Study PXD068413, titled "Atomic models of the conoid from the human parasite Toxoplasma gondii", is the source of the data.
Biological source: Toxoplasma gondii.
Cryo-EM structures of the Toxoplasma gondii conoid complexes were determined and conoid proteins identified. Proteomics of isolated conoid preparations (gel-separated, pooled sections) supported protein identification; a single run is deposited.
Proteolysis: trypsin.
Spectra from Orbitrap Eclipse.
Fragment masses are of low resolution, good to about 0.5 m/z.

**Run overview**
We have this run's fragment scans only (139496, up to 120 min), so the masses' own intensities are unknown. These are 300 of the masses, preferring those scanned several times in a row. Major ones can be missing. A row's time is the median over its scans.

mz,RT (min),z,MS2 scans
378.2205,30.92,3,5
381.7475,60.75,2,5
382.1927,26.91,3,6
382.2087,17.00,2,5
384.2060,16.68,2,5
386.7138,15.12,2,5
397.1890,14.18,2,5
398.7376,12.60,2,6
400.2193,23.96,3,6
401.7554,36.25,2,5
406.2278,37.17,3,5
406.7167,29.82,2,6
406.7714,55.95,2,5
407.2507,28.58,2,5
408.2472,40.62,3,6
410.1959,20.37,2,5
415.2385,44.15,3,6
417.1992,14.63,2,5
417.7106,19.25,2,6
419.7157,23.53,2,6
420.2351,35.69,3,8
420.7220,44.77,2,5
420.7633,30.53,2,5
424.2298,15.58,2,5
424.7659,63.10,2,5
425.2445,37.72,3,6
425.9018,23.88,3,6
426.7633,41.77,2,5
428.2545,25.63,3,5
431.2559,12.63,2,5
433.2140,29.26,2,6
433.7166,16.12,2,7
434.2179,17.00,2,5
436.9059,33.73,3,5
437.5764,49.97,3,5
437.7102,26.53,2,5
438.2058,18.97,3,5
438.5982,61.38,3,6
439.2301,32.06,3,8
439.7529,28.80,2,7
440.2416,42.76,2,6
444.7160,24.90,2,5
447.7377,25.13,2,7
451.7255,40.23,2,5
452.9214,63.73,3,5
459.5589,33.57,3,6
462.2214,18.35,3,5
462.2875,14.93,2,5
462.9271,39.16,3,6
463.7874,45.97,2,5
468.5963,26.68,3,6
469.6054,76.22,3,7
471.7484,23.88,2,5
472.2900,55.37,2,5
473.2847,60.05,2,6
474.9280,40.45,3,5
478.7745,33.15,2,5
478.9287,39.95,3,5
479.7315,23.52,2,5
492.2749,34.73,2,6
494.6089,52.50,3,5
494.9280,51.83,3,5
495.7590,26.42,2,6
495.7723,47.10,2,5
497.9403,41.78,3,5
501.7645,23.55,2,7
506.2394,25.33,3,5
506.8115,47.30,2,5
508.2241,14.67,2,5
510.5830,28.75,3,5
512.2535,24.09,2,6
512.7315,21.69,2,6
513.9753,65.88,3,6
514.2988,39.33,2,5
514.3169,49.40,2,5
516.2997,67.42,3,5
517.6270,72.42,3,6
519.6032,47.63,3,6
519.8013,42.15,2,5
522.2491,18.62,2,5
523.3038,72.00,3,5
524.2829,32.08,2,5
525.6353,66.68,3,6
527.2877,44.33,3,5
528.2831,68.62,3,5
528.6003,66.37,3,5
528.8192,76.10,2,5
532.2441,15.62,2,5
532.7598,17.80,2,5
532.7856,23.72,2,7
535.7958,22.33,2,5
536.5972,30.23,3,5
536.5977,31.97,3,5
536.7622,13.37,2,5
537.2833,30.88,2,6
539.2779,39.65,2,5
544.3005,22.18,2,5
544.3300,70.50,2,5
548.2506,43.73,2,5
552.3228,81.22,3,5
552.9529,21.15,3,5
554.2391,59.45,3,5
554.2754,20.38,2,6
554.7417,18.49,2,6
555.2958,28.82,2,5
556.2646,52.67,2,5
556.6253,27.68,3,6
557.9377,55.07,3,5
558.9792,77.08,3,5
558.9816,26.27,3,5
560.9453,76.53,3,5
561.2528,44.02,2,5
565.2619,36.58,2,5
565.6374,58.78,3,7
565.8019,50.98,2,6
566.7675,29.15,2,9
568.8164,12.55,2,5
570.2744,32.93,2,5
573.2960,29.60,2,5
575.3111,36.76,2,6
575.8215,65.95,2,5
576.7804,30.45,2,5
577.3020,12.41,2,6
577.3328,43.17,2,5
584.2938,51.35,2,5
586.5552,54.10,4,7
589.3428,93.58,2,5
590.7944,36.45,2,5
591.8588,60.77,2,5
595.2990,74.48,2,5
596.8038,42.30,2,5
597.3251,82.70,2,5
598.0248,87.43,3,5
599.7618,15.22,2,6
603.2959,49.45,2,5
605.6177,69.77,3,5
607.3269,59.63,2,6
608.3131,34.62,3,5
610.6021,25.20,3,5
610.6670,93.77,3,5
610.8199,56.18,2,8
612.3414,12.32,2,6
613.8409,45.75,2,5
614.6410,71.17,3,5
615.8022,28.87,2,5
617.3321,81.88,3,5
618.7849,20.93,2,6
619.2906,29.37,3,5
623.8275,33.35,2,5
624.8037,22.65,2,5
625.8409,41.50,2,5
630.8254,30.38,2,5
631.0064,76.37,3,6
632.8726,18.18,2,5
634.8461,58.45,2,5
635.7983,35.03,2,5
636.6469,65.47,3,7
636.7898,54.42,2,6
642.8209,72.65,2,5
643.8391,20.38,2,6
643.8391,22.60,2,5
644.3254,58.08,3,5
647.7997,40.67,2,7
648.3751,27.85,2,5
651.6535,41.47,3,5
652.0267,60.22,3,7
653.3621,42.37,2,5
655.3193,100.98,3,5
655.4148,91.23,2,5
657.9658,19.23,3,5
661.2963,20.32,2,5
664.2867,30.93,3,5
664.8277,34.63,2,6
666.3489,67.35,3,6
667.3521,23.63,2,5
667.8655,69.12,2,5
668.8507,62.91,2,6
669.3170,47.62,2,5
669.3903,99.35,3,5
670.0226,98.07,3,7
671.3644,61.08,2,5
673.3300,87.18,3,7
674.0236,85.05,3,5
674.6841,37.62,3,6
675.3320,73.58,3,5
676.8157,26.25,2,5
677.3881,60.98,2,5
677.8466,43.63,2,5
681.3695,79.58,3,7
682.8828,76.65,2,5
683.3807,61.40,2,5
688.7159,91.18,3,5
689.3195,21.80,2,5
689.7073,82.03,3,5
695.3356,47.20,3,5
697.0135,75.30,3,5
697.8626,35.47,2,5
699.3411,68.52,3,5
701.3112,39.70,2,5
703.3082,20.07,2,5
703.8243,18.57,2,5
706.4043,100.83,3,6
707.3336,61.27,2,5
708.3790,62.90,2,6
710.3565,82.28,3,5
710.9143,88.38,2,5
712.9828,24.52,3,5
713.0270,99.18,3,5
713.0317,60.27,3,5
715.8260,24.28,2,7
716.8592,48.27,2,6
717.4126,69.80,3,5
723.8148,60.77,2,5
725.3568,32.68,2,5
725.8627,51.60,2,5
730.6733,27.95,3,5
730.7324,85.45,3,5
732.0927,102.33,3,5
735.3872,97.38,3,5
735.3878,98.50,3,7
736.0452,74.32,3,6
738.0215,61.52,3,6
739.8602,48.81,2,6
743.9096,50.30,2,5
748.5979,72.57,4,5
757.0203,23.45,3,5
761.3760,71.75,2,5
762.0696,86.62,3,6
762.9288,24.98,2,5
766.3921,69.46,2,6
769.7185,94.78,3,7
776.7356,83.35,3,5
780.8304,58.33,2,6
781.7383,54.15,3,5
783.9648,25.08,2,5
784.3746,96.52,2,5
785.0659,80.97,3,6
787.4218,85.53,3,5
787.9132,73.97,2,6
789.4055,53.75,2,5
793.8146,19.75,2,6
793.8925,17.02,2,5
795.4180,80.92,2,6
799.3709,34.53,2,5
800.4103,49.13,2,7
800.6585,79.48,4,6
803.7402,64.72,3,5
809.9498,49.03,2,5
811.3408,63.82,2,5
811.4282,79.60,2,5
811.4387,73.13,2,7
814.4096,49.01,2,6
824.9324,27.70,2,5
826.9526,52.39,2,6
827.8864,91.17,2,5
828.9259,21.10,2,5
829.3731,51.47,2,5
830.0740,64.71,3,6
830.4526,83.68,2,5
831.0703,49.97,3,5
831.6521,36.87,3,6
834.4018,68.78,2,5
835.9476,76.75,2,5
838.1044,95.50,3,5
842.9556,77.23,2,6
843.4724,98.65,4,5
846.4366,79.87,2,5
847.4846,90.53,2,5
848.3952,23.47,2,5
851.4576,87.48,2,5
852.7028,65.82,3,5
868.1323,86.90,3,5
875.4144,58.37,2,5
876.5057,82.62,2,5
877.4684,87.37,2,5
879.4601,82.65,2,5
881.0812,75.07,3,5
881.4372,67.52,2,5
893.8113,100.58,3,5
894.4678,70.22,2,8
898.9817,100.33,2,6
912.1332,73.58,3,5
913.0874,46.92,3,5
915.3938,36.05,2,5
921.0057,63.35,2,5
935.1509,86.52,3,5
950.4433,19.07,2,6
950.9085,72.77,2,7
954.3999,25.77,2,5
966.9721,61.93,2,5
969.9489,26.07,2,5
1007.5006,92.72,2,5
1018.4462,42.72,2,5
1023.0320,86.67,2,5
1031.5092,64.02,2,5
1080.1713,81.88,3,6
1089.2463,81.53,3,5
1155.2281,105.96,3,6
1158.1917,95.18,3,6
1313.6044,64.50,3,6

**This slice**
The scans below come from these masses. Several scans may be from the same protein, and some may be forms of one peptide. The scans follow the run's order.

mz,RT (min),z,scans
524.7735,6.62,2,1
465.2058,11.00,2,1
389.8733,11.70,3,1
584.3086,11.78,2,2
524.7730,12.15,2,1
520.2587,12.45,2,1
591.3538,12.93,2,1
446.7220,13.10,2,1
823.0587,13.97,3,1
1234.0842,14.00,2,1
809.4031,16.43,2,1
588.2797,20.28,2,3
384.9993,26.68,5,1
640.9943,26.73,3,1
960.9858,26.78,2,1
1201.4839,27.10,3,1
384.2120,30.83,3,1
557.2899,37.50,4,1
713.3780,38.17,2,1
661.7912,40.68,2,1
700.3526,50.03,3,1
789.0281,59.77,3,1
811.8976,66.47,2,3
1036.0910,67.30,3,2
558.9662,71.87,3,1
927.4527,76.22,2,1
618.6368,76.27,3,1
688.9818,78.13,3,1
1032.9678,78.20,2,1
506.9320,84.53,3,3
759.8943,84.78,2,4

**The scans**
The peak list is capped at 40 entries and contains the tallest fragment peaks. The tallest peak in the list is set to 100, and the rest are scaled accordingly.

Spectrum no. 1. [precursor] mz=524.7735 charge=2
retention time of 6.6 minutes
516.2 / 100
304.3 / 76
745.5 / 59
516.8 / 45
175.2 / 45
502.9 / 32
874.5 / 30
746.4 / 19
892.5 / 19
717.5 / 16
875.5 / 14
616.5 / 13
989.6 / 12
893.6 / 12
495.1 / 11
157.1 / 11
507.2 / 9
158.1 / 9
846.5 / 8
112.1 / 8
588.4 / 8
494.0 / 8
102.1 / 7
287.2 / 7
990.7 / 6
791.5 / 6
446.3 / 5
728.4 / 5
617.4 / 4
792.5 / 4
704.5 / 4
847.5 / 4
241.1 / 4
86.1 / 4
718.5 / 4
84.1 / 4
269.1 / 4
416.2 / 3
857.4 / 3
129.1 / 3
Proposed peptides:
1. RTSTGLEER | 0.99
From: Uncharacterized protein (TGRH88_044710, A0A7J6JZC8)
Annotation: 516.2 = p-H2O 2+; 304.3 = y2; 745.5 = b7; 175.2 = y1; 874.5 = b8; 746.4 = b7 isotope; 892.5 = y8; 717.5 = a7; 616.5 = b6; 893.6 = y8 isotope; 846.5 = a8; 588.4 = a6; 287.2 = y2-NH3; 791.5 = y7; 446.3 = b4; 728.4 = b7-NH3; 617.4 = b6 isotope; 704.5 = y6; 241.1 = b2-NH3; 86.1 = imm L/I; 416.2 = y3-NH3; 857.4 = b8-NH3; 129.1 = a1

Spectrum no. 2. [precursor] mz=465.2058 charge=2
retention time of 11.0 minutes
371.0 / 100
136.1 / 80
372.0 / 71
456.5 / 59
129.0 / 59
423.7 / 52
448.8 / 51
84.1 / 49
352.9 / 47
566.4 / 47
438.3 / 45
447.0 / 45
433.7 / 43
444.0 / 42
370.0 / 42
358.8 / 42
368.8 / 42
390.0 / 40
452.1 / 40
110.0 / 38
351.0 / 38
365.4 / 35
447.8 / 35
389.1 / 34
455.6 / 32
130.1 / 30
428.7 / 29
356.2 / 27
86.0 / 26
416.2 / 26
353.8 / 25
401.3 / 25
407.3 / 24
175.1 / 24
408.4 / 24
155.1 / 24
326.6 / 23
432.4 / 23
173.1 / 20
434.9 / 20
Proposed peptides:
1. EAYNSM[Oxidation]AK | 0.90
From: Uncharacterized protein (TGME49_263990, A0A125YPS5)
Annotation: 136.1 = imm Y; 456.5 = p-H2O 2+; 566.4 = y5; 452.1 = y4; 365.4 = y3 or y6 2+; 173.1 = a2

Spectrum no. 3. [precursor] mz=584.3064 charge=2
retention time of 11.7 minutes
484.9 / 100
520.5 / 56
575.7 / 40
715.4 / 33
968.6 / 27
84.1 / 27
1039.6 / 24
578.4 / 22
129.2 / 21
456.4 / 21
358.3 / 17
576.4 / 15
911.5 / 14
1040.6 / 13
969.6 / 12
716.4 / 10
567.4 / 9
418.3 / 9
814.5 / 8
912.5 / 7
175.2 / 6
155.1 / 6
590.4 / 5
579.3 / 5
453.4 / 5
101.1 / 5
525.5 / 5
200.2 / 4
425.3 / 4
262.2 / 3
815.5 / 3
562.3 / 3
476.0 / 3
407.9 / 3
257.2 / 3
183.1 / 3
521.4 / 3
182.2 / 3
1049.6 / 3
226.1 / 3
Proposed peptides:
1. KAGPVHC[Carbamidomethyl]GVSR | 0.99
From: Uncharacterized protein (TGRH88_044710, A0A7J6JZC8)
Annotation: 484.9 = y9 2+; 520.5 = y10 2+; 575.7 = p-H2O 2+; 715.4 = y6; 968.6 = y9; 1039.6 = y10; 578.4 = y5; 456.4 = y8 2+; 358.3 = y6 2+; 911.5 = y8; 1040.6 = y10 isotope; 969.6 = y9 isotope; 716.4 = y6 isotope; 418.3 = y4; 814.5 = y7; 912.5 = y8 isotope; 175.2 = y1; 590.4 = b6; 579.3 = y5 isotope; 453.4 = b5; 101.1 = a1; 200.2 = b2; 425.3 = a5; 262.2 = y2; 815.5 = y7 isotope; 562.3 = a6; 476.0 = y9-H2O 2+; 407.9 = y7 2+; 257.2 = b3; 183.1 = b2-NH3; 182.2 = b2-H2O

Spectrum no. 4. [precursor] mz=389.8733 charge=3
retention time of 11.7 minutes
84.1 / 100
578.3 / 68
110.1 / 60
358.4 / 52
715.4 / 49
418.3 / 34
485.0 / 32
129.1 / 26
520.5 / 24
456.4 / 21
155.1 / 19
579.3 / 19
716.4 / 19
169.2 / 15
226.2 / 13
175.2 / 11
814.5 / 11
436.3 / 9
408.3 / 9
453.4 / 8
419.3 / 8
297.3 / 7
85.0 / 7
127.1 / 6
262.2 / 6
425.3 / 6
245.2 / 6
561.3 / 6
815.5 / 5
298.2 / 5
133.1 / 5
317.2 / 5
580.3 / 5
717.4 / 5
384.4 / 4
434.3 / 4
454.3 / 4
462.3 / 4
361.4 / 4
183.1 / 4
Same neutral mass as scan 3, in a different charge state and at about the same time. Recurring here: scan 3's y4, y5, y6, y6 2+, y7, y8 2+, y9 2+ and y10 2+.
Proposed peptides:
1. KAGPVHC[Carbamidomethyl]GVSR | 0.99
From: Uncharacterized protein (TGRH88_044710, A0A7J6JZC8)
Annotation: 578.3 = y5; 110.1 = imm H; 358.4 = y6 2+; 715.4 = y6; 418.3 = y4; 485.0 = y9 2+; 129.1 = b3 2+; 520.5 = y10 2+; 456.4 = y8 2+; 579.3 = y5 isotope; 716.4 = y6 isotope; 175.2 = y1; 814.5 = y7; 436.3 = b5-NH3; 453.4 = b5; 419.3 = y4 isotope; 262.2 = y2; 245.2 = y2-NH3; 561.3 = y5-NH3; 815.5 = y7 isotope; 361.4 = y3; 183.1 = b2-NH3

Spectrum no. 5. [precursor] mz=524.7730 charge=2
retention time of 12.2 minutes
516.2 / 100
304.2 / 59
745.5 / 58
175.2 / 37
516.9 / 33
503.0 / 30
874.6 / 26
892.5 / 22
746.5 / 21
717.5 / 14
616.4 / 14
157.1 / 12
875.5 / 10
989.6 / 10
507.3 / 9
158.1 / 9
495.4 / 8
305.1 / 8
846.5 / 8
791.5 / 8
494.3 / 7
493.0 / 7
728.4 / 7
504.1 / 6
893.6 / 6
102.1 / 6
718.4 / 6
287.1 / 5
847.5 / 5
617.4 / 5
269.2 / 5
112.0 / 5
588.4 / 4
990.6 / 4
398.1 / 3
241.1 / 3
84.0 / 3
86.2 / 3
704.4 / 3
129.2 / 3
Same precursor as scan 1, but 6 min later. Recurring here: that scan's b6, b7, b8, y1, y2, y6, y7 and y8.
Proposed peptides:
1. RTSTGLEER | 0.99
From: Uncharacterized protein (TGRH88_044710, A0A7J6JZC8)
Annotation: 516.2 = p-H2O 2+; 304.2 = y2; 745.5 = b7; 175.2 = y1; 874.6 = b8; 892.5 = y8; 746.5 = b7 isotope; 717.5 = a7; 616.4 = b6; 157.1 = y1-H2O; 846.5 = a8; 791.5 = y7; 728.4 = b7-NH3; 893.6 = y8 isotope; 287.1 = y2-NH3; 617.4 = b6 isotope; 588.4 = a6; 241.1 = b2-NH3; 86.2 = imm L/I; 704.4 = y6; 129.2 = a1

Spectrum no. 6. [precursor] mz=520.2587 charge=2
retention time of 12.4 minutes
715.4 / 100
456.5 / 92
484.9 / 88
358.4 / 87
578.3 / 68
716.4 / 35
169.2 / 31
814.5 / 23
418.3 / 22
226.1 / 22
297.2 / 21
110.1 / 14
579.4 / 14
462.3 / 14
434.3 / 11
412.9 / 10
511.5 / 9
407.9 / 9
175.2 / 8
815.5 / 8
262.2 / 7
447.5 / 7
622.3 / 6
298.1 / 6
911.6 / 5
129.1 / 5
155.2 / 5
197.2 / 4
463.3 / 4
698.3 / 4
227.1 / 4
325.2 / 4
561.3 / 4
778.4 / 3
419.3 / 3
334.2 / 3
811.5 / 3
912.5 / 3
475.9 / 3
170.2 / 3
Compared with scan 4, the neutral mass is about 128.10 Da lighter. The peaks in common include scan 4's y2, y4, y5, y6, y6 2+, y7, y8 2+ and y9 2+. Moved by the same mass: scan 4's b5 to 325.2 (b4 here).
Proposed peptides:
1. AGPVHC[Carbamidomethyl]GVSR | 0.99
From: Uncharacterized protein (TGRH88_044710, A0A7J6JZC8)
Annotation: 715.4 = y6; 456.5 = y8 2+; 484.9 = y9 2+; 358.4 = y6 2+; 578.3 = y5; 716.4 = y6 isotope; 814.5 = y7; 418.3 = y4; 226.1 = b3; 297.2 = a4; 110.1 = imm H; 579.4 = y5 isotope; 462.3 = b5; 434.3 = a5; 511.5 = p-H2O 2+; 407.9 = y7 2+; 175.2 = y1; 815.5 = y7 isotope; 262.2 = y2; 622.3 = b6; 911.6 = y8; 129.1 = b2; 463.3 = b5 isotope; 698.3 = y6-NH3; 325.2 = b4; 561.3 = y5-NH3; 778.4 = b8; 419.3 = y4 isotope; 912.5 = y8 isotope; 475.9 = y9-H2O 2+

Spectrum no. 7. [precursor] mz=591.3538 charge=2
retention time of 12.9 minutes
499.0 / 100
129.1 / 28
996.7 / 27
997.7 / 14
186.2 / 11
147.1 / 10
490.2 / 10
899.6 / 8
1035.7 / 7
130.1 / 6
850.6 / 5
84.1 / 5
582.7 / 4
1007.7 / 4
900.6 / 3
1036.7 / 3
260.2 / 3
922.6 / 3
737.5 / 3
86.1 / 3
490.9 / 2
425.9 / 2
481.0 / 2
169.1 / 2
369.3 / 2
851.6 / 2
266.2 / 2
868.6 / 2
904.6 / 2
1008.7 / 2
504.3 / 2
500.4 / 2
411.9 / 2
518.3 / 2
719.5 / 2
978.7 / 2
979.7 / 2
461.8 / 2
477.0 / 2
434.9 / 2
Proposed peptides:
1. GKPPRPTSTLK | 0.85
2. something else | 0.15
From: Uncharacterized protein (TGRH88_044710, A0A7J6JZC8)
Annotation: 499.0 = y9 2+; 129.1 = y1-H2O; 996.7 = y9; 997.7 = y9 isotope; 186.2 = b2; 147.1 = y1; 490.2 = y9-H2O 2+; 899.6 = y8; 1035.7 = b10; 582.7 = p-H2O 2+; 1007.7 = a10; 900.6 = y8 isotope; 1036.7 = b10 isotope; 260.2 = y2; 922.6 = b9; 86.1 = imm L/I; 169.1 = b2-NH3; 266.2 = b3-NH3; 904.6 = b9-H2O; 978.7 = y9-H2O

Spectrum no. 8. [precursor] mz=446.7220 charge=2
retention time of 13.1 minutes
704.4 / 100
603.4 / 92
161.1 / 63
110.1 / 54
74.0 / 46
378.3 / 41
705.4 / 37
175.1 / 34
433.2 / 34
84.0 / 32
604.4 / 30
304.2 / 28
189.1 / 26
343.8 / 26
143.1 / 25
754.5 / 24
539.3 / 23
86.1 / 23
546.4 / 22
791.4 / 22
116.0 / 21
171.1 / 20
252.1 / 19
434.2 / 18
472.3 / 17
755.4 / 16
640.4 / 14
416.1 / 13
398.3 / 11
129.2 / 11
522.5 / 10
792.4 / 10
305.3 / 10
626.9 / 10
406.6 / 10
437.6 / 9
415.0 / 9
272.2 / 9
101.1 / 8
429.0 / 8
Compared with scan 5, the neutral mass is about 156.10 Da lighter. The peaks in common include scan 5's y1, y2, y6 and y7.
Proposed peptides:
1. TSTGLEER | 0.99
From: Uncharacterized protein (TGRH88_044710, A0A7J6JZC8)
Annotation: 704.4 = y6; 603.4 = y5; 161.1 = a2; 74.0 = a1; 705.4 = y6 isotope; 175.1 = y1; 433.2 = y3; 604.4 = y5 isotope; 304.2 = y2; 189.1 = b2; 86.1 = imm L/I; 546.4 = y4; 791.4 = y7; 171.1 = b2-H2O; 792.4 = y7 isotope; 272.2 = b3-H2O

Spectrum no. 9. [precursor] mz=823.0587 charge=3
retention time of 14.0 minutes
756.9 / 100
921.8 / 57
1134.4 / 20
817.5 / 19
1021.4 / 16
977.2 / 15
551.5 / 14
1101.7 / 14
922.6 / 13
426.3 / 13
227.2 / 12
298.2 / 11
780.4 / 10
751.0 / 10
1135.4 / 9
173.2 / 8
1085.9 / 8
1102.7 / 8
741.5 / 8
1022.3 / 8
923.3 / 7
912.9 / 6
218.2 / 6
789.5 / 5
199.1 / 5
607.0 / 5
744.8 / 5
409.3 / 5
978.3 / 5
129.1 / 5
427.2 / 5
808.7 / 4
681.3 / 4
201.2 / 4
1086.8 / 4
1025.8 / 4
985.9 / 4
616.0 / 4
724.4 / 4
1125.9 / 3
Proposed peptides:
1. EAPEAQPEKQEEPSKNEAQEAK | 0.99
From: Uncharacterized protein (TGME49_294790, A0A125YPS8)
Annotation: 921.8 = y16 2+; 1134.4 = y20 2+; 817.5 = p-H2O 3+; 1021.4 = y18 2+; 551.5 = y10 2+; 1101.7 = y10; 298.2 = b3; 780.4 = y21 3+; 751.0 = b20 3+ or y20-NH3 3+; 173.2 = a2; 1085.9 = y19 2+; 1102.7 = y10 isotope; 218.2 = y2; 789.5 = y7; 607.0 = y11-H2O 2+; 409.3 = b4-H2O; 129.1 = y1-H2O; 808.7 = y14 2+; 681.3 = y18 3+; 985.9 = y17 2+; 616.0 = y11 2+

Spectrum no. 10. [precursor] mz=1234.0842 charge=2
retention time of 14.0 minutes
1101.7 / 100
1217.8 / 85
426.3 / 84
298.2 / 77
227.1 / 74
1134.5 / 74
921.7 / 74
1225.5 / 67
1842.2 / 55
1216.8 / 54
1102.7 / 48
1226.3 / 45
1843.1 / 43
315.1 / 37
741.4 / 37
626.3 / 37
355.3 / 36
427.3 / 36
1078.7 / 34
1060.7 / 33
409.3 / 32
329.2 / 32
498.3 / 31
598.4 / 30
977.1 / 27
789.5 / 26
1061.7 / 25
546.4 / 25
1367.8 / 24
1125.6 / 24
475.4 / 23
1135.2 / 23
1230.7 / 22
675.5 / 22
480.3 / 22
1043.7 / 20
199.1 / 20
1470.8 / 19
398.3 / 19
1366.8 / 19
Same neutral mass as scan 9, in a different charge state and at about the same time. The peaks in common include scan 9's b3, y7, y10, y16 2+ and y20 2+.
Proposed peptides:
1. EAPEAQPEKQEEPSKNEAQEAK | 0.99
From: Uncharacterized protein (TGME49_294790, A0A125YPS8)
Annotation: 1101.7 = y10; 298.2 = b3; 1134.5 = y20 2+; 921.7 = y16 2+; 1225.5 = p-H2O 2+; 1842.2 = y16; 1102.7 = y10 isotope; 1843.1 = y16 isotope; 626.3 = b6; 409.3 = b4-H2O; 329.2 = y3-H2O; 498.3 = b5; 789.5 = y7; 546.4 = y5; 475.4 = y4; 1230.7 = y11; 675.5 = y6; 480.3 = b5-H2O; 1470.8 = y13-NH3; 1366.8 = b12

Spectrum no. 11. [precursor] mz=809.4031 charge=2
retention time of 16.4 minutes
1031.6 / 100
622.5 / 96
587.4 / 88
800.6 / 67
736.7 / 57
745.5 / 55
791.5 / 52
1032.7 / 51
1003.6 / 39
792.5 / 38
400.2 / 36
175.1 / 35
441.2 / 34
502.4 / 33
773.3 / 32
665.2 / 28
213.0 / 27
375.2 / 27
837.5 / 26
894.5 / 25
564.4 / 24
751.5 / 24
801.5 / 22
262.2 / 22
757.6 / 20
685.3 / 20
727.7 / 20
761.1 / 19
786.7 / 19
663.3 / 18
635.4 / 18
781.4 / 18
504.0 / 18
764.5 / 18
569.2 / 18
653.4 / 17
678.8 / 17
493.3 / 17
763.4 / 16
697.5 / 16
Proposed peptides:
1. SHDRELVGHPDIDK | 0.95
From: Uncharacterized protein (TGRH88_044710, A0A7J6JZC8)
Annotation: 1031.6 = b9; 622.5 = b11 2+; 587.4 = y5; 800.6 = p-H2O 2+; 736.7 = b13 2+; 1032.7 = b9 isotope; 375.2 = y3; 837.5 = b7; 894.5 = b8; 262.2 = y2; 781.4 = y7; 763.4 = y7-H2O; 697.5 = y12 2+

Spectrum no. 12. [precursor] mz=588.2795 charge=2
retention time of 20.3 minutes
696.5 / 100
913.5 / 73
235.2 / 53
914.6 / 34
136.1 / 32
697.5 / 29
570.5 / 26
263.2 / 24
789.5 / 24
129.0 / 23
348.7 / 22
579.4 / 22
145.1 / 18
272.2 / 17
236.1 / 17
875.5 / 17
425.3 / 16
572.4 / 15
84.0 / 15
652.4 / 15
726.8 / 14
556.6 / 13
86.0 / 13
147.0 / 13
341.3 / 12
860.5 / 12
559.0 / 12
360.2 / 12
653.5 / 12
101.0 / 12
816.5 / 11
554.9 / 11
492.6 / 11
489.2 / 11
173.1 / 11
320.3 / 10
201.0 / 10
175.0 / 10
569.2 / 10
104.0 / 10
Proposed peptides:
1. YVGC[Carbamidomethyl]PPTEPR | 0.99
From: Uncharacterized protein (TGRH88_044710, A0A7J6JZC8)
Annotation: 696.5 = y6; 913.5 = y8; 235.2 = a2; 914.6 = y8 isotope; 697.5 = y6 isotope; 263.2 = b2; 348.7 = y6 2+; 579.4 = p-H2O 2+; 272.2 = y2; 320.3 = b3; 175.0 = y1

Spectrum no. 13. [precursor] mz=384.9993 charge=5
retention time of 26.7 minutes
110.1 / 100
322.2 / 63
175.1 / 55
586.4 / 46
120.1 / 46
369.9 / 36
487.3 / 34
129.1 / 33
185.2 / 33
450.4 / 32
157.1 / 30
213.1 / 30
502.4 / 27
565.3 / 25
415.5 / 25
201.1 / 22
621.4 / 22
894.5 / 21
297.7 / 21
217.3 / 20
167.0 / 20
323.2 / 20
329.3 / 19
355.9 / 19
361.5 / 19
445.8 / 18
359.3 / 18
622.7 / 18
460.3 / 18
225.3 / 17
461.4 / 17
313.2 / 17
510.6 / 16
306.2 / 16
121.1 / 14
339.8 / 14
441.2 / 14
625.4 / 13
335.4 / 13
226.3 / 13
Against scan 11, this peptide measures about 303.17 Da heavier. The peaks in common include that scan's b8 and b11 2+. Shifted by that mass: scan 11's y2 to 565.3 (y4 here).
Proposed peptides:
1. SHDRELVGHPDIDKFR | 0.99
From: Uncharacterized protein (TGRH88_044710, A0A7J6JZC8)
Annotation: 110.1 = imm H; 322.2 = y2; 175.1 = y1; 120.1 = imm F; 369.9 = b6 2+; 450.4 = y3; 157.1 = y1-H2O; 565.3 = y4; 415.5 = b11 3+; 894.5 = b8; 445.8 = y7 2+; 622.7 = b11 2+; 313.2 = b5 2+; 339.8 = y5 2+; 625.4 = b5

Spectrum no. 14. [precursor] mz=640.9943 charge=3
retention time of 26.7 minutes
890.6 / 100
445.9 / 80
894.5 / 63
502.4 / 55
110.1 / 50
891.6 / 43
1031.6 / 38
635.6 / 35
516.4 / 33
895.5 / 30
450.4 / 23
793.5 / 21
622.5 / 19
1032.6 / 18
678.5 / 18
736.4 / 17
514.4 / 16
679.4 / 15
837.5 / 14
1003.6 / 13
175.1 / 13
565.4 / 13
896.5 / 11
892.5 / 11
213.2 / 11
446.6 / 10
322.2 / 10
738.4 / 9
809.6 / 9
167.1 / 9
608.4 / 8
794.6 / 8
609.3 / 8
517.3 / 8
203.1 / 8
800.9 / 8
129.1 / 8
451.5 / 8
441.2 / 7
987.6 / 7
The same neutral mass as scan 13, at another charge and at about the same time. Shared peaks include scan 13's b8, b11 2+, y1, y2, y3, y4 and y7 2+.
Proposed peptides:
1. SHDRELVGHPDIDKFR | 0.99
From: Uncharacterized protein (TGRH88_044710, A0A7J6JZC8)
Annotation: 890.6 = y7; 445.9 = y7 2+; 894.5 = b8; 110.1 = imm H; 891.6 = y7 isotope; 1031.6 = b9; 516.4 = b9 2+; 895.5 = b8 isotope; 450.4 = y3; 793.5 = y6; 622.5 = b11 2+; 1032.6 = b9 isotope; 678.5 = y5; 736.4 = b13 2+; 514.4 = y8 2+; 837.5 = b7; 175.1 = y1; 565.4 = y4; 322.2 = y2; 738.4 = b6; 809.6 = a7; 794.6 = y6 isotope; 800.9 = b14 2+; 451.5 = y3 isotope

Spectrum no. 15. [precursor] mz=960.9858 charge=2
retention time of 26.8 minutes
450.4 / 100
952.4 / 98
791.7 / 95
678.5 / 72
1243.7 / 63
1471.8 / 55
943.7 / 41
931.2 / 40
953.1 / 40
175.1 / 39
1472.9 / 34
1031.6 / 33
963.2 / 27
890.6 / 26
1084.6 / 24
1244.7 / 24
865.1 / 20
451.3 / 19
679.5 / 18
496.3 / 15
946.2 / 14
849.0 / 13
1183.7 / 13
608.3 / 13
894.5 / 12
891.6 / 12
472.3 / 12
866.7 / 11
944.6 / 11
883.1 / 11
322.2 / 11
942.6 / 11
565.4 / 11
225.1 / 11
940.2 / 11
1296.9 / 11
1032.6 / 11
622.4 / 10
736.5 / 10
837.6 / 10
The same neutral mass as scan 13, at another charge and at about the same time. Recurring here: that scan's b8, b11 2+, y1, y3 and y4.
Proposed peptides:
1. SHDRELVGHPDIDKFR | 0.99
From: Uncharacterized protein (TGRH88_044710, A0A7J6JZC8)
Annotation: 450.4 = y3; 952.4 = p-H2O 2+; 791.7 = y13 2+; 678.5 = y5; 1243.7 = b11; 1471.8 = b13; 175.1 = y1; 1472.9 = b13 isotope; 1031.6 = b9; 890.6 = y7; 1084.6 = y9; 1244.7 = b11 isotope; 451.3 = y3 isotope; 679.5 = y5 isotope; 496.3 = b4; 849.0 = y14 2+; 1183.7 = y10; 608.3 = b5-NH3; 894.5 = b8; 891.6 = y7 isotope; 322.2 = y2 or b3-H2O; 565.4 = y4; 225.1 = b2; 1296.9 = y11; 1032.6 = b9 isotope; 622.4 = b11 2+; 736.5 = b13 2+; 837.6 = b7

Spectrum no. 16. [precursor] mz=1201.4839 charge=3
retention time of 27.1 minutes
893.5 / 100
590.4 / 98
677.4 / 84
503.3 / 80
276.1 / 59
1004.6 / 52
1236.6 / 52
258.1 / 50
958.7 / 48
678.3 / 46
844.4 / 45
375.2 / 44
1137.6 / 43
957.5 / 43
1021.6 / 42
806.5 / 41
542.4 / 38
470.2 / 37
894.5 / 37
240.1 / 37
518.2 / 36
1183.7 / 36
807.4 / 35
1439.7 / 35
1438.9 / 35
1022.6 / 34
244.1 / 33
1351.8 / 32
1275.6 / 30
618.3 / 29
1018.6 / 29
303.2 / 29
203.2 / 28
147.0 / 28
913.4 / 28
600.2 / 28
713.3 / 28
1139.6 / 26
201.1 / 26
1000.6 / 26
Proposed peptides:
1. AEDSDSEGGTSPAATEDQN[Deamidated]GNESDSQQSESSGAVEK via the M+1 peak | 0.75
2. AEDSDSEGGTSPAATEDQNGN[Deamidated]ESDSQQSESSGAVEK via the M+1 peak | 0.10
3. something else | 0.15
From: Uncharacterized protein (TGME49_294790, A0A125YPS8)
Annotation, assuming the first: 893.5 = y9; 590.4 = y6; 677.4 = y7; 503.3 = y5; 276.1 = y2; 1236.6 = y12; 678.3 = y7 isotope; 375.2 = y3; 1021.6 = y10; 806.5 = y8; 894.5 = y9 isotope; 518.2 = b5; 1183.7 = b24 2+; 1022.6 = y10 isotope; 1275.6 = b14; 303.2 = b6 2+; 147.0 = y1; 201.1 = b2

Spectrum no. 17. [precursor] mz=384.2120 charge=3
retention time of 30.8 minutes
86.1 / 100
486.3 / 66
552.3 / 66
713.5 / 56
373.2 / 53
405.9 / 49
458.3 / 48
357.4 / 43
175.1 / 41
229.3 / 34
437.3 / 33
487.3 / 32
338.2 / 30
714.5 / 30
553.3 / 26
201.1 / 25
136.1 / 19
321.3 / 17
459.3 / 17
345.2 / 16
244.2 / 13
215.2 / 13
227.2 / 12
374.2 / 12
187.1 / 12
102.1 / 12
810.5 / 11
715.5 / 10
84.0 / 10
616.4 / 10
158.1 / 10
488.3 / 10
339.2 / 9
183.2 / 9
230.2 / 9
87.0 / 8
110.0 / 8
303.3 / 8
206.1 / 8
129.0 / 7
Proposed peptides:
1. SREIIDVYR | 0.99
From: Uncharacterized protein (TGRH88_044710, A0A7J6JZC8)
Annotation: 86.1 = imm L/I; 486.3 = b4; 552.3 = y4; 373.2 = b3; 175.1 = y1; 437.3 = y3; 338.2 = y2; 553.3 = y4 isotope; 136.1 = imm Y; 321.3 = y2-NH3; 345.2 = a3; 244.2 = b2; 227.2 = b2-NH3; 374.2 = b3 isotope; 187.1 = b3 2+; 158.1 = y1-NH3

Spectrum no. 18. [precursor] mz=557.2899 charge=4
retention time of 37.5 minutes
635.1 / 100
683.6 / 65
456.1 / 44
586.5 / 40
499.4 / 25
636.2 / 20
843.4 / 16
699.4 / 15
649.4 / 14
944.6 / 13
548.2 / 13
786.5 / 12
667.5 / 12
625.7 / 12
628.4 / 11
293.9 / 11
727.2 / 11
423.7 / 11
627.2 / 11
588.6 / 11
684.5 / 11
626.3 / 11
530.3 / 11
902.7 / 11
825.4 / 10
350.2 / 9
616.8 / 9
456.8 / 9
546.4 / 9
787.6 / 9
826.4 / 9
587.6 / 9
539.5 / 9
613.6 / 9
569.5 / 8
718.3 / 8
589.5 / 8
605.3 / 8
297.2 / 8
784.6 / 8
Proposed peptides:
1. ESDKDAAGSPPGGLSASLSPVRK | 0.90
From: Uncharacterized protein (TGRH88_044710, A0A7J6JZC8)
Annotation: 635.1 = y13 2+; 683.6 = y14 2+; 456.1 = y14 3+; 586.5 = y5 or y12 2+; 499.4 = y4; 843.4 = b9-H2O; 699.4 = y6; 944.6 = y9; 786.5 = y7; 628.4 = b6-H2O; 293.9 = y5 2+; 727.2 = y15 2+; 569.5 = y5-NH3

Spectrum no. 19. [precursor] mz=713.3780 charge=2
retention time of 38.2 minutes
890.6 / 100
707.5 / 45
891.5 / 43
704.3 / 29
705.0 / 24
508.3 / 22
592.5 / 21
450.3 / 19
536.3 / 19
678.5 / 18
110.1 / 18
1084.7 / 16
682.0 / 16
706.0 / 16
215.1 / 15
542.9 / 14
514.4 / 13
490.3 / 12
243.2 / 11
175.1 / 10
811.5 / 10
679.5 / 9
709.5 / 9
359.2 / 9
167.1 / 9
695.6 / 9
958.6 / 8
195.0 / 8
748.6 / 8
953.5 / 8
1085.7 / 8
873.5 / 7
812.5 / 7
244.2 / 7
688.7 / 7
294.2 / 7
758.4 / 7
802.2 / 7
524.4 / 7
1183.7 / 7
Against scan 15, this peptide measures about 495.22 Da lighter. Recurring here: scan 15's y1, y3, y5, y7, y9 and y10. Shifted by that mass: that scan's b9 to 536.3 (b5 here), b11 to 748.6 (b7 here).
Proposed peptides:
1. ELVGHPDIDKFR | 0.99
From: Uncharacterized protein (TGRH88_044710, A0A7J6JZC8)
Annotation: 890.6 = y7; 891.5 = y7 isotope; 704.3 = p-H2O 2+; 508.3 = a5; 592.5 = y10 2+; 450.3 = y3; 536.3 = b5; 678.5 = y5; 110.1 = imm H; 1084.7 = y9; 215.1 = a2; 542.9 = y9 2+; 514.4 = y8 2+; 243.2 = b2; 175.1 = y1; 679.5 = y5 isotope; 958.6 = b9-H2O; 748.6 = b7; 1085.7 = y9 isotope; 873.5 = y7-NH3; 1183.7 = y10

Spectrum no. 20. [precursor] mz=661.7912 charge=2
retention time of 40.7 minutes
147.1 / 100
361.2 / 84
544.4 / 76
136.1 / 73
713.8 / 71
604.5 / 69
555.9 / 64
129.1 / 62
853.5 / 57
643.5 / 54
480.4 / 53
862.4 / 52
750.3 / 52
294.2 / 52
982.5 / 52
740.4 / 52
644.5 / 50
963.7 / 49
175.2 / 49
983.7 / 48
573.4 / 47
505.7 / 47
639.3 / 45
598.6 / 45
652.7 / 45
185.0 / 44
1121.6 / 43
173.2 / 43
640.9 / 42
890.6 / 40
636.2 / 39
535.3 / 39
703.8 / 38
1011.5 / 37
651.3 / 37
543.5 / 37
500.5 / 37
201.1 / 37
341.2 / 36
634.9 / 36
Proposed peptides:
1. NPEELTDDDFK | 0.99
From: Uncharacterized protein (TGME49_294790, A0A125YPS8)
Annotation: 147.1 = y1; 129.1 = y1-H2O; 853.5 = y7; 294.2 = y2; 982.5 = y8; 740.4 = y6; 639.3 = y5; 652.7 = p-H2O 2+; 1011.5 = b9-H2O; 341.2 = b3

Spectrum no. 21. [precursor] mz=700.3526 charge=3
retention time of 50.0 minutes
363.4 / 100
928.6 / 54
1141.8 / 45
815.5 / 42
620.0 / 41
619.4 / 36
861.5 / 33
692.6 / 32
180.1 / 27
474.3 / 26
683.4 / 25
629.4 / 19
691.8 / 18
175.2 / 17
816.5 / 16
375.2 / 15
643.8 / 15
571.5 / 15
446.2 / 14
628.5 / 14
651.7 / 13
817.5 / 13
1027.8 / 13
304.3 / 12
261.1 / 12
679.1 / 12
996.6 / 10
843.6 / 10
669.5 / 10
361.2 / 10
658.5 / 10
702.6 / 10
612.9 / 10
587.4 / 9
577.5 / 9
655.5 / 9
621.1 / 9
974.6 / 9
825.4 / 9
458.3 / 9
Proposed peptides:
1. ESDKDAAGSPPGGLSASLSPVR via the M+1 peak | 0.90
From: Uncharacterized protein (TGRH88_044710, A0A7J6JZC8)
Annotation: 619.4 = y13 2+; 861.5 = b9; 629.4 = b6-NH3; 691.8 = y15 2+; 175.2 = y1; 571.5 = y5; 304.3 = a3; 843.6 = b9-H2O; 658.5 = y6; 458.3 = y4

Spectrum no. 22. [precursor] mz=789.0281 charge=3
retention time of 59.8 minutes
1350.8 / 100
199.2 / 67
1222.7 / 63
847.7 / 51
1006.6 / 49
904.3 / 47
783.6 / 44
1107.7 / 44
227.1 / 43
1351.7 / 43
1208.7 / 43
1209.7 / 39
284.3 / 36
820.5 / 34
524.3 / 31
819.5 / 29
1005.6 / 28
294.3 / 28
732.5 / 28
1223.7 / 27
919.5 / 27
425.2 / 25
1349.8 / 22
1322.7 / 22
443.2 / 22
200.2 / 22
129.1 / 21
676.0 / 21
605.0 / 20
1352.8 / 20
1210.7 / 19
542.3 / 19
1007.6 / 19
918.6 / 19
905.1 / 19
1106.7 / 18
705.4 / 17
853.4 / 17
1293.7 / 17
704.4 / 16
Proposed peptides:
1. QDDTVIGEGKNPEELTDDDFK | 0.90
From: Uncharacterized protein (TGME49_294790, A0A125YPS8)
Annotation: 847.7 = y15 2+; 904.3 = y16 2+; 227.1 = b2-NH3; 1208.7 = y10; 1209.7 = y10 isotope; 524.3 = y4; 294.3 = y2; 1322.7 = y11; 443.2 = b4-NH3; 129.1 = y1-H2O; 605.0 = y10 2+; 542.3 = b5-NH3; 853.4 = y7

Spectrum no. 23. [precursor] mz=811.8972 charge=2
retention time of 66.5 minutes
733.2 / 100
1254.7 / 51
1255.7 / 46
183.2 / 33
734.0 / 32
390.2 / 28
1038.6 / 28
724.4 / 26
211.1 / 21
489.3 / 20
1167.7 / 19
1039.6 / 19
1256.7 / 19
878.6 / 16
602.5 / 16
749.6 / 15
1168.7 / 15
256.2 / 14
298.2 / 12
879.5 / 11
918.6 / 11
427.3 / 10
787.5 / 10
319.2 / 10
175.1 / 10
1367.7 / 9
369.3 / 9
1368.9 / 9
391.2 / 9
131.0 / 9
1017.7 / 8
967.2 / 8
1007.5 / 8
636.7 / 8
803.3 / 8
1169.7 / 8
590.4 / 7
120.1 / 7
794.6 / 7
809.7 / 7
Proposed peptides:
1. SAPLSEC[Carbamidomethyl]EFLVASGR | 0.99
From: Uncharacterized protein (TGRH88_044710, A0A7J6JZC8)
Annotation: 733.2 = y13 2+; 1254.7 = y11; 1255.7 = y11 isotope; 390.2 = y4; 1038.6 = y9; 489.3 = y5; 1167.7 = y10; 1039.6 = y9 isotope; 878.6 = y8; 602.5 = y6; 749.6 = y7; 1168.7 = y10 isotope; 256.2 = b3; 879.5 = y8 isotope; 319.2 = y3; 175.1 = y1; 1367.7 = y12; 369.3 = b4; 1368.9 = y12 isotope; 391.2 = y4 isotope; 131.0 = a2; 120.1 = imm F

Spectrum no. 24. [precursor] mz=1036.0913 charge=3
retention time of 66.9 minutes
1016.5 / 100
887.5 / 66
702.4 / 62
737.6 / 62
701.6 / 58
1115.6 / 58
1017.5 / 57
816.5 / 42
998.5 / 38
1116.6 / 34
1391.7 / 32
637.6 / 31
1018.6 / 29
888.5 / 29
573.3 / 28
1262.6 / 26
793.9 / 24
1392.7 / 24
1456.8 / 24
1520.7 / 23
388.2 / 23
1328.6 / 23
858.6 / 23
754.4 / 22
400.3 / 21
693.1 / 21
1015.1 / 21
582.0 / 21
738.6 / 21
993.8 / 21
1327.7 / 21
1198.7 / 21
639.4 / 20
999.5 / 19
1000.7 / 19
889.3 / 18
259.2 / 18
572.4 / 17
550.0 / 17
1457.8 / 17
Proposed peptides: unidentified

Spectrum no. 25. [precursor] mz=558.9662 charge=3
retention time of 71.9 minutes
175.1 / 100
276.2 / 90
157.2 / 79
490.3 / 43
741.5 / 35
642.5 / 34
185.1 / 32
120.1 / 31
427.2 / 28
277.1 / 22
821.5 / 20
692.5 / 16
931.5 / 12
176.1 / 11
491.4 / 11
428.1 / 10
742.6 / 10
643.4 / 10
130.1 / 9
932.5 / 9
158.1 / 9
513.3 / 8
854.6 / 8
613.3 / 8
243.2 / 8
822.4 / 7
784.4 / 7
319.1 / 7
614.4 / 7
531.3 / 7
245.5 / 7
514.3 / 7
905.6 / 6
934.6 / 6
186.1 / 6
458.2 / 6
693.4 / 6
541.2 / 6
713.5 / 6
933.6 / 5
Proposed peptides:
1. RVSVAEVLESDPAFR | 0.99
From: Uncharacterized protein (TGME49_263990, A0A125YPS5)
Annotation: 175.1 = y1; 157.2 = y1-H2O; 490.3 = y4; 741.5 = b7; 642.5 = b6; 120.1 = imm F; 821.5 = y7; 692.5 = y6; 491.4 = y4 isotope; 742.6 = b7 isotope; 643.4 = b6 isotope; 513.3 = b5; 854.6 = b8; 822.4 = y7 isotope; 934.6 = y8; 693.4 = y6 isotope

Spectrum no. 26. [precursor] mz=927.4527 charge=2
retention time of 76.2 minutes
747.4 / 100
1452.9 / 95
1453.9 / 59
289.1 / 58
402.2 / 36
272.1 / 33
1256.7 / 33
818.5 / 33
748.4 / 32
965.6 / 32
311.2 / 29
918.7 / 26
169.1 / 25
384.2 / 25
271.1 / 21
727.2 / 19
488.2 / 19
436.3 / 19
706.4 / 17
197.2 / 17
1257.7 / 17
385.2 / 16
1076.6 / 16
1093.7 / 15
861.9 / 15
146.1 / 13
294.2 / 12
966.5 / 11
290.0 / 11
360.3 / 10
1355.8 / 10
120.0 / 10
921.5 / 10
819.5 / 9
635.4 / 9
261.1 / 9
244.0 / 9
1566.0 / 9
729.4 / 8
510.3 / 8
Proposed peptides:
1. QC[Carbamidomethyl]IPVYQFAPTLC[Carbamidomethyl]EK | 0.99
From: Uncharacterized protein (TGRH88_044710, A0A7J6JZC8)
Annotation: 747.4 = y6; 1452.9 = y12; 1453.9 = y12 isotope; 289.1 = b2; 402.2 = b3; 272.1 = b2-NH3; 1256.7 = y10; 818.5 = y7; 748.4 = y6 isotope; 965.6 = y8; 918.7 = p-H2O 2+; 384.2 = b3-H2O; 271.1 = b2-H2O; 727.2 = y12 2+; 436.3 = y3; 1257.7 = y10 isotope; 1076.6 = y9-NH3; 1093.7 = y9; 966.5 = y8 isotope; 1355.8 = y11; 819.5 = y7 isotope; 261.1 = a2; 1566.0 = y13; 729.4 = y6-H2O

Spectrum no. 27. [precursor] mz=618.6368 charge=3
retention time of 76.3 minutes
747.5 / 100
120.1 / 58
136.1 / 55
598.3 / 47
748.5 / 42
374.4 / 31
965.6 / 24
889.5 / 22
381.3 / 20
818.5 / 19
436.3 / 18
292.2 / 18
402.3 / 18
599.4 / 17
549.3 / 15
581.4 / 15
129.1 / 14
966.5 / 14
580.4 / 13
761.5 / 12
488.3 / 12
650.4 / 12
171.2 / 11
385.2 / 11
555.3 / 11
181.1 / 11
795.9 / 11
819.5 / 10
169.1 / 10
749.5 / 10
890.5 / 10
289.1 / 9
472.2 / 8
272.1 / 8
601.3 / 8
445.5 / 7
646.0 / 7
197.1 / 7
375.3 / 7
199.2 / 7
Same neutral mass as scan 26, in a different charge state and at about the same time. The peaks in common include scan 26's b2, b3, y3, y6, y7 and y8.
Proposed peptides:
1. QC[Carbamidomethyl]IPVYQFAPTLC[Carbamidomethyl]EK | 0.99
From: Uncharacterized protein (TGRH88_044710, A0A7J6JZC8)
Annotation: 747.5 = y6; 120.1 = imm F; 136.1 = imm Y; 598.3 = b5; 748.5 = y6 isotope; 374.4 = y6 2+ or a3; 965.6 = y8; 889.5 = b7; 381.3 = b6 2+; 818.5 = y7; 436.3 = y3; 402.3 = b3; 599.4 = b5 isotope; 549.3 = y4; 581.4 = b5-NH3; 129.1 = y1-H2O; 966.5 = y8 isotope; 580.4 = b5-H2O; 761.5 = b6; 650.4 = y5; 385.2 = b3-NH3; 819.5 = y7 isotope; 890.5 = b7 isotope; 289.1 = b2; 272.1 = b2-NH3; 445.5 = b7 2+

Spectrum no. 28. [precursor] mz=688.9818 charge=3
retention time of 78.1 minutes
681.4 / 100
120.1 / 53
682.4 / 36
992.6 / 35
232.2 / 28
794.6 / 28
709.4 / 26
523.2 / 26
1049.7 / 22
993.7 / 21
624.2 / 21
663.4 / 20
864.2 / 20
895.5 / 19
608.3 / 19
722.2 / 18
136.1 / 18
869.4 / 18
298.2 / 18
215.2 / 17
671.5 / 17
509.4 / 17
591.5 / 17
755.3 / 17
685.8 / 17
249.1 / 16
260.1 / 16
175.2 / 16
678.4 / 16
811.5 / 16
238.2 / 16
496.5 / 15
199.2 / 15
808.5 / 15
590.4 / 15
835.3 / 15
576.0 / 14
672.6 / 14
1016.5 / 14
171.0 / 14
Proposed peptides:
1. C[Carbamidomethyl]VM[Oxidation]SNFNFGPTLGTGSFGR | 0.99
From: AGC kinase (TGME49_226030, A0A125YVN4)
Annotation: 681.4 = y7; 120.1 = imm F; 682.4 = y7 isotope; 992.6 = y10; 232.2 = y2 or a2; 794.6 = y8; 523.2 = y5; 1049.7 = y11; 993.7 = y10 isotope; 624.2 = y6; 663.4 = y7-H2O; 895.5 = y9; 608.3 = b5; 869.4 = b7; 215.2 = y2-NH3; 755.3 = b6; 175.2 = y1; 1016.5 = b8

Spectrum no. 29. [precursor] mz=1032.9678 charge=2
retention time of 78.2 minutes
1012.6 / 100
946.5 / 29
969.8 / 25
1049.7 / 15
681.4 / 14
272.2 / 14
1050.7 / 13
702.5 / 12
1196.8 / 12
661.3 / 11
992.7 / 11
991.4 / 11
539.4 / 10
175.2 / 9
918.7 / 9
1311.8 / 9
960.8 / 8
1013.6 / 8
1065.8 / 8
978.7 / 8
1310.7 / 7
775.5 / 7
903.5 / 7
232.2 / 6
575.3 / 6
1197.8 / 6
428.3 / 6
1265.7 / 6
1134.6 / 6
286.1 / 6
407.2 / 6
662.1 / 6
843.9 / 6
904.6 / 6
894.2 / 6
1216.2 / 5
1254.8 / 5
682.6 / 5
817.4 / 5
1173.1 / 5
Same neutral mass as scan 28, in a different charge state and at about the same time. Shared peaks include scan 28's y1, y7, y10 and y11.
Proposed peptides:
1. C[Carbamidomethyl]VM[Oxidation]SNFNFGPTLGTGSFGR | 0.99
From: AGC kinase (TGME49_226030, A0A125YVN4)
Annotation: 1049.7 = y11; 681.4 = y7; 1050.7 = y11 isotope; 1196.8 = y12; 992.7 = y10; 175.2 = y1; 1310.7 = y13; 903.5 = y17 2+; 1197.8 = y12 isotope; 407.2 = b3; 682.6 = y7 isotope

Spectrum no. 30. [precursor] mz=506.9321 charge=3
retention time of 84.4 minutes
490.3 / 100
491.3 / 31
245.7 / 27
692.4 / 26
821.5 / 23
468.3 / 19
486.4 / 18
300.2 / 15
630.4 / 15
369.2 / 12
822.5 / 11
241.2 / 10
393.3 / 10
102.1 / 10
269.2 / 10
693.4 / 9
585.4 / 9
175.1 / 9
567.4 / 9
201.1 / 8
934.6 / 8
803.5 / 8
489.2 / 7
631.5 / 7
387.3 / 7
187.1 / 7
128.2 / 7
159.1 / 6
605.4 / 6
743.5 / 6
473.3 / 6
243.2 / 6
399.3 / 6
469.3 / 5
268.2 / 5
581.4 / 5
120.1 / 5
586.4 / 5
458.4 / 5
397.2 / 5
Relative to scan 25, this peptide measures about 156.10 Da lighter. Shared peaks include scan 25's y1, y4, y6, y7 and y8. Moved by the same mass: scan 25's b6 to 486.4 (b5 here), b7 to 585.4 (b6 here).
Proposed peptides:
1. VSVAEVLESDPAFR | 0.99
From: Uncharacterized protein (TGME49_263990, A0A125YPS5)
Annotation: 490.3 = y4; 491.3 = y4 isotope; 245.7 = y4 2+; 692.4 = y6; 821.5 = y7; 486.4 = b5; 822.5 = y7 isotope; 393.3 = y3; 269.2 = b3-NH3; 693.4 = y6 isotope; 585.4 = b6; 175.1 = y1; 567.4 = b6-H2O; 934.6 = y8; 803.5 = y7-H2O; 187.1 = b2; 159.1 = a2; 605.4 = y5; 473.3 = y4-NH3; 268.2 = b3-H2O; 120.1 = imm F

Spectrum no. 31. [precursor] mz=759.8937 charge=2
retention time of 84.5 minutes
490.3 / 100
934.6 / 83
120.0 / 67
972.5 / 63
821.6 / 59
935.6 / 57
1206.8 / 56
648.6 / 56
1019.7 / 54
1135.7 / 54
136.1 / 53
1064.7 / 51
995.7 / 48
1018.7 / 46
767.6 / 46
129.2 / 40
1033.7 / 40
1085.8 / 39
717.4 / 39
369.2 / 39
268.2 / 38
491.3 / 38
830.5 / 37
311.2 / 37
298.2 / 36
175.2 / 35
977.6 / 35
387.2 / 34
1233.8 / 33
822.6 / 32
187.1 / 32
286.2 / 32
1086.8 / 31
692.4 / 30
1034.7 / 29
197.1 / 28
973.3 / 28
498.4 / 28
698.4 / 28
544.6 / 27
The same neutral mass as scan 30, at another charge and at about the same time. The peaks in common include that scan's b2, y1, y4, y6, y7 and y8.
Proposed peptides:
1. VSVAEVLESDPAFR | 0.99
From: Uncharacterized protein (TGME49_263990, A0A125YPS5)
Annotation: 490.3 = y4; 934.6 = y8; 120.0 = imm F; 821.6 = y7; 935.6 = y8 isotope; 1033.7 = y9; 268.2 = b3-H2O; 491.3 = y4 isotope; 175.2 = y1; 1233.8 = y11; 822.6 = y7 isotope; 187.1 = b2; 286.2 = b3; 692.4 = y6; 1034.7 = y9 isotope; 698.4 = b7

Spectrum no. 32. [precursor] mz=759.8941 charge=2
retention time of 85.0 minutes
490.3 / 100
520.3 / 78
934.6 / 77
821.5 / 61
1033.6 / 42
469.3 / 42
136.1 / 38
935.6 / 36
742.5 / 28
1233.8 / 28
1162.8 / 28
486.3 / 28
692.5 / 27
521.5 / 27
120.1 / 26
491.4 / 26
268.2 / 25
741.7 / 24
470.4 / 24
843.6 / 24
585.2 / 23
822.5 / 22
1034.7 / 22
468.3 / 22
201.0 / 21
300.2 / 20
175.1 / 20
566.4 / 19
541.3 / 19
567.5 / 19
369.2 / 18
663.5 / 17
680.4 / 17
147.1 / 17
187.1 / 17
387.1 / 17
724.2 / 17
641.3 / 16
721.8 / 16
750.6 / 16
Same precursor as scan 31. Shared peaks include scan 31's b2, y1, y4, y6, y7, y8, y9 and y11.
Proposed peptides:
1. VSVAEVLESDPAFR | 0.99
From: Uncharacterized protein (TGME49_263990, A0A125YPS5)
Annotation: 490.3 = y4; 934.6 = y8; 821.5 = y7; 1033.6 = y9; 935.6 = y8 isotope; 1233.8 = y11; 1162.8 = y10; 486.3 = b5; 692.5 = y6; 120.1 = imm F; 491.4 = y4 isotope; 268.2 = b3-H2O; 822.5 = y7 isotope; 1034.7 = y9 isotope; 468.3 = b5-H2O; 175.1 = y1; 187.1 = b2

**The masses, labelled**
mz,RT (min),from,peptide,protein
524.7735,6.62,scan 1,RTSTGLEER,Uncharacterized protein (A0A7J6JZC8)
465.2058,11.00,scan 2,EAYNSM[Oxidation]AK,Uncharacterized protein (A0A125YPS5)
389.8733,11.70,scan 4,KAGPVHC[Carbamidomethyl]GVSR,Uncharacterized protein (A0A7J6JZC8)
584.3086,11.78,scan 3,KAGPVHC[Carbamidomethyl]GVSR,Uncharacterized protein (A0A7J6JZC8)
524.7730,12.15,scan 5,RTSTGLEER,Uncharacterized protein (A0A7J6JZC8)
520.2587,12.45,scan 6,AGPVHC[Carbamidomethyl]GVSR,Uncharacterized protein (A0A7J6JZC8)
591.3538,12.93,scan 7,GKPPRPTSTLK,Uncharacterized protein (A0A7J6JZC8)
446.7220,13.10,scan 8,TSTGLEER,Uncharacterized protein (A0A7J6JZC8)
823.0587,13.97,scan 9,EAPEAQPEKQEEPSKNEAQEAK,Uncharacterized protein (A0A125YPS8)
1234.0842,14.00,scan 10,EAPEAQPEKQEEPSKNEAQEAK,Uncharacterized protein (A0A125YPS8)
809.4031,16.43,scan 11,SHDRELVGHPDIDK,Uncharacterized protein (A0A7J6JZC8)
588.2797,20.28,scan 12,YVGC[Carbamidomethyl]PPTEPR,Uncharacterized protein (A0A7J6JZC8)
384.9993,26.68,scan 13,SHDRELVGHPDIDKFR,Uncharacterized protein (A0A7J6JZC8)
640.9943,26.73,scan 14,SHDRELVGHPDIDKFR,Uncharacterized protein (A0A7J6JZC8)
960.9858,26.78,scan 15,SHDRELVGHPDIDKFR,Uncharacterized protein (A0A7J6JZC8)
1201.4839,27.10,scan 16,AEDSDSEGGTSPAATEDQN[Deamidated]GNESDSQQSESSGAVEK via the M+1 peak (uncertain),Uncharacterized protein (A0A125YPS8)
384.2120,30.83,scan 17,SREIIDVYR,Uncharacterized protein (A0A7J6JZC8)
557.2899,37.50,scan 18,ESDKDAAGSPPGGLSASLSPVRK,Uncharacterized protein (A0A7J6JZC8)
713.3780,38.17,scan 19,ELVGHPDIDKFR,Uncharacterized protein (A0A7J6JZC8)
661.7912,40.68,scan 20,NPEELTDDDFK,Uncharacterized protein (A0A125YPS8)
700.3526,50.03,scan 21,ESDKDAAGSPPGGLSASLSPVR via the M+1 peak,Uncharacterized protein (A0A7J6JZC8)
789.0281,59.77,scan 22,QDDTVIGEGKNPEELTDDDFK,Uncharacterized protein (A0A125YPS8)
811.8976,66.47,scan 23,SAPLSEC[Carbamidomethyl]EFLVASGR,Uncharacterized protein (A0A7J6JZC8)
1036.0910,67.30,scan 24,not assigned,-
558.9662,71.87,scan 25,RVSVAEVLESDPAFR,Uncharacterized protein (A0A125YPS5)
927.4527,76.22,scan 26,QC[Carbamidomethyl]IPVYQFAPTLC[Carbamidomethyl]EK,Uncharacterized protein (A0A7J6JZC8)
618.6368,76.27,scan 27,QC[Carbamidomethyl]IPVYQFAPTLC[Carbamidomethyl]EK,Uncharacterized protein (A0A7J6JZC8)
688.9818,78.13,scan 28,C[Carbamidomethyl]VM[Oxidation]SNFNFGPTLGTGSFGR,AGC kinase (A0A125YVN4)
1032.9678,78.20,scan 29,C[Carbamidomethyl]VM[Oxidation]SNFNFGPTLGTGSFGR,AGC kinase (A0A125YVN4)
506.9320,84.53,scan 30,VSVAEVLESDPAFR,Uncharacterized protein (A0A125YPS5)
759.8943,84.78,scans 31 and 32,VSVAEVLESDPAFR,Uncharacterized protein (A0A125YPS5)

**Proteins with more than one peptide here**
- Scans 1, 3, 4, 5, 6, 7, 8, 11, 12, 13, 14, 15, 17, 18, 19, 21, 23, 26 and 27: 14 peptides of Uncharacterized protein (TGRH88_044710, A0A7J6JZC8). These scans cover residues 8-22, 52-67, 111-131, 136-144, 192-214 and 218-252 of its 1010 residues.
- Scans 2, 25, 30, 31 and 32: 3 peptides of Uncharacterized protein (TGME49_263990, A0A125YPS5). These scans cover residues 74-81 and 85-99 of its 134 residues.
- Scans 9, 10, 16, 20 and 22: 4 peptides of Uncharacterized protein (TGME49_294790, A0A125YPS8). These scans cover residues 124-159, 165-186 and 195-215 of its 351 residues.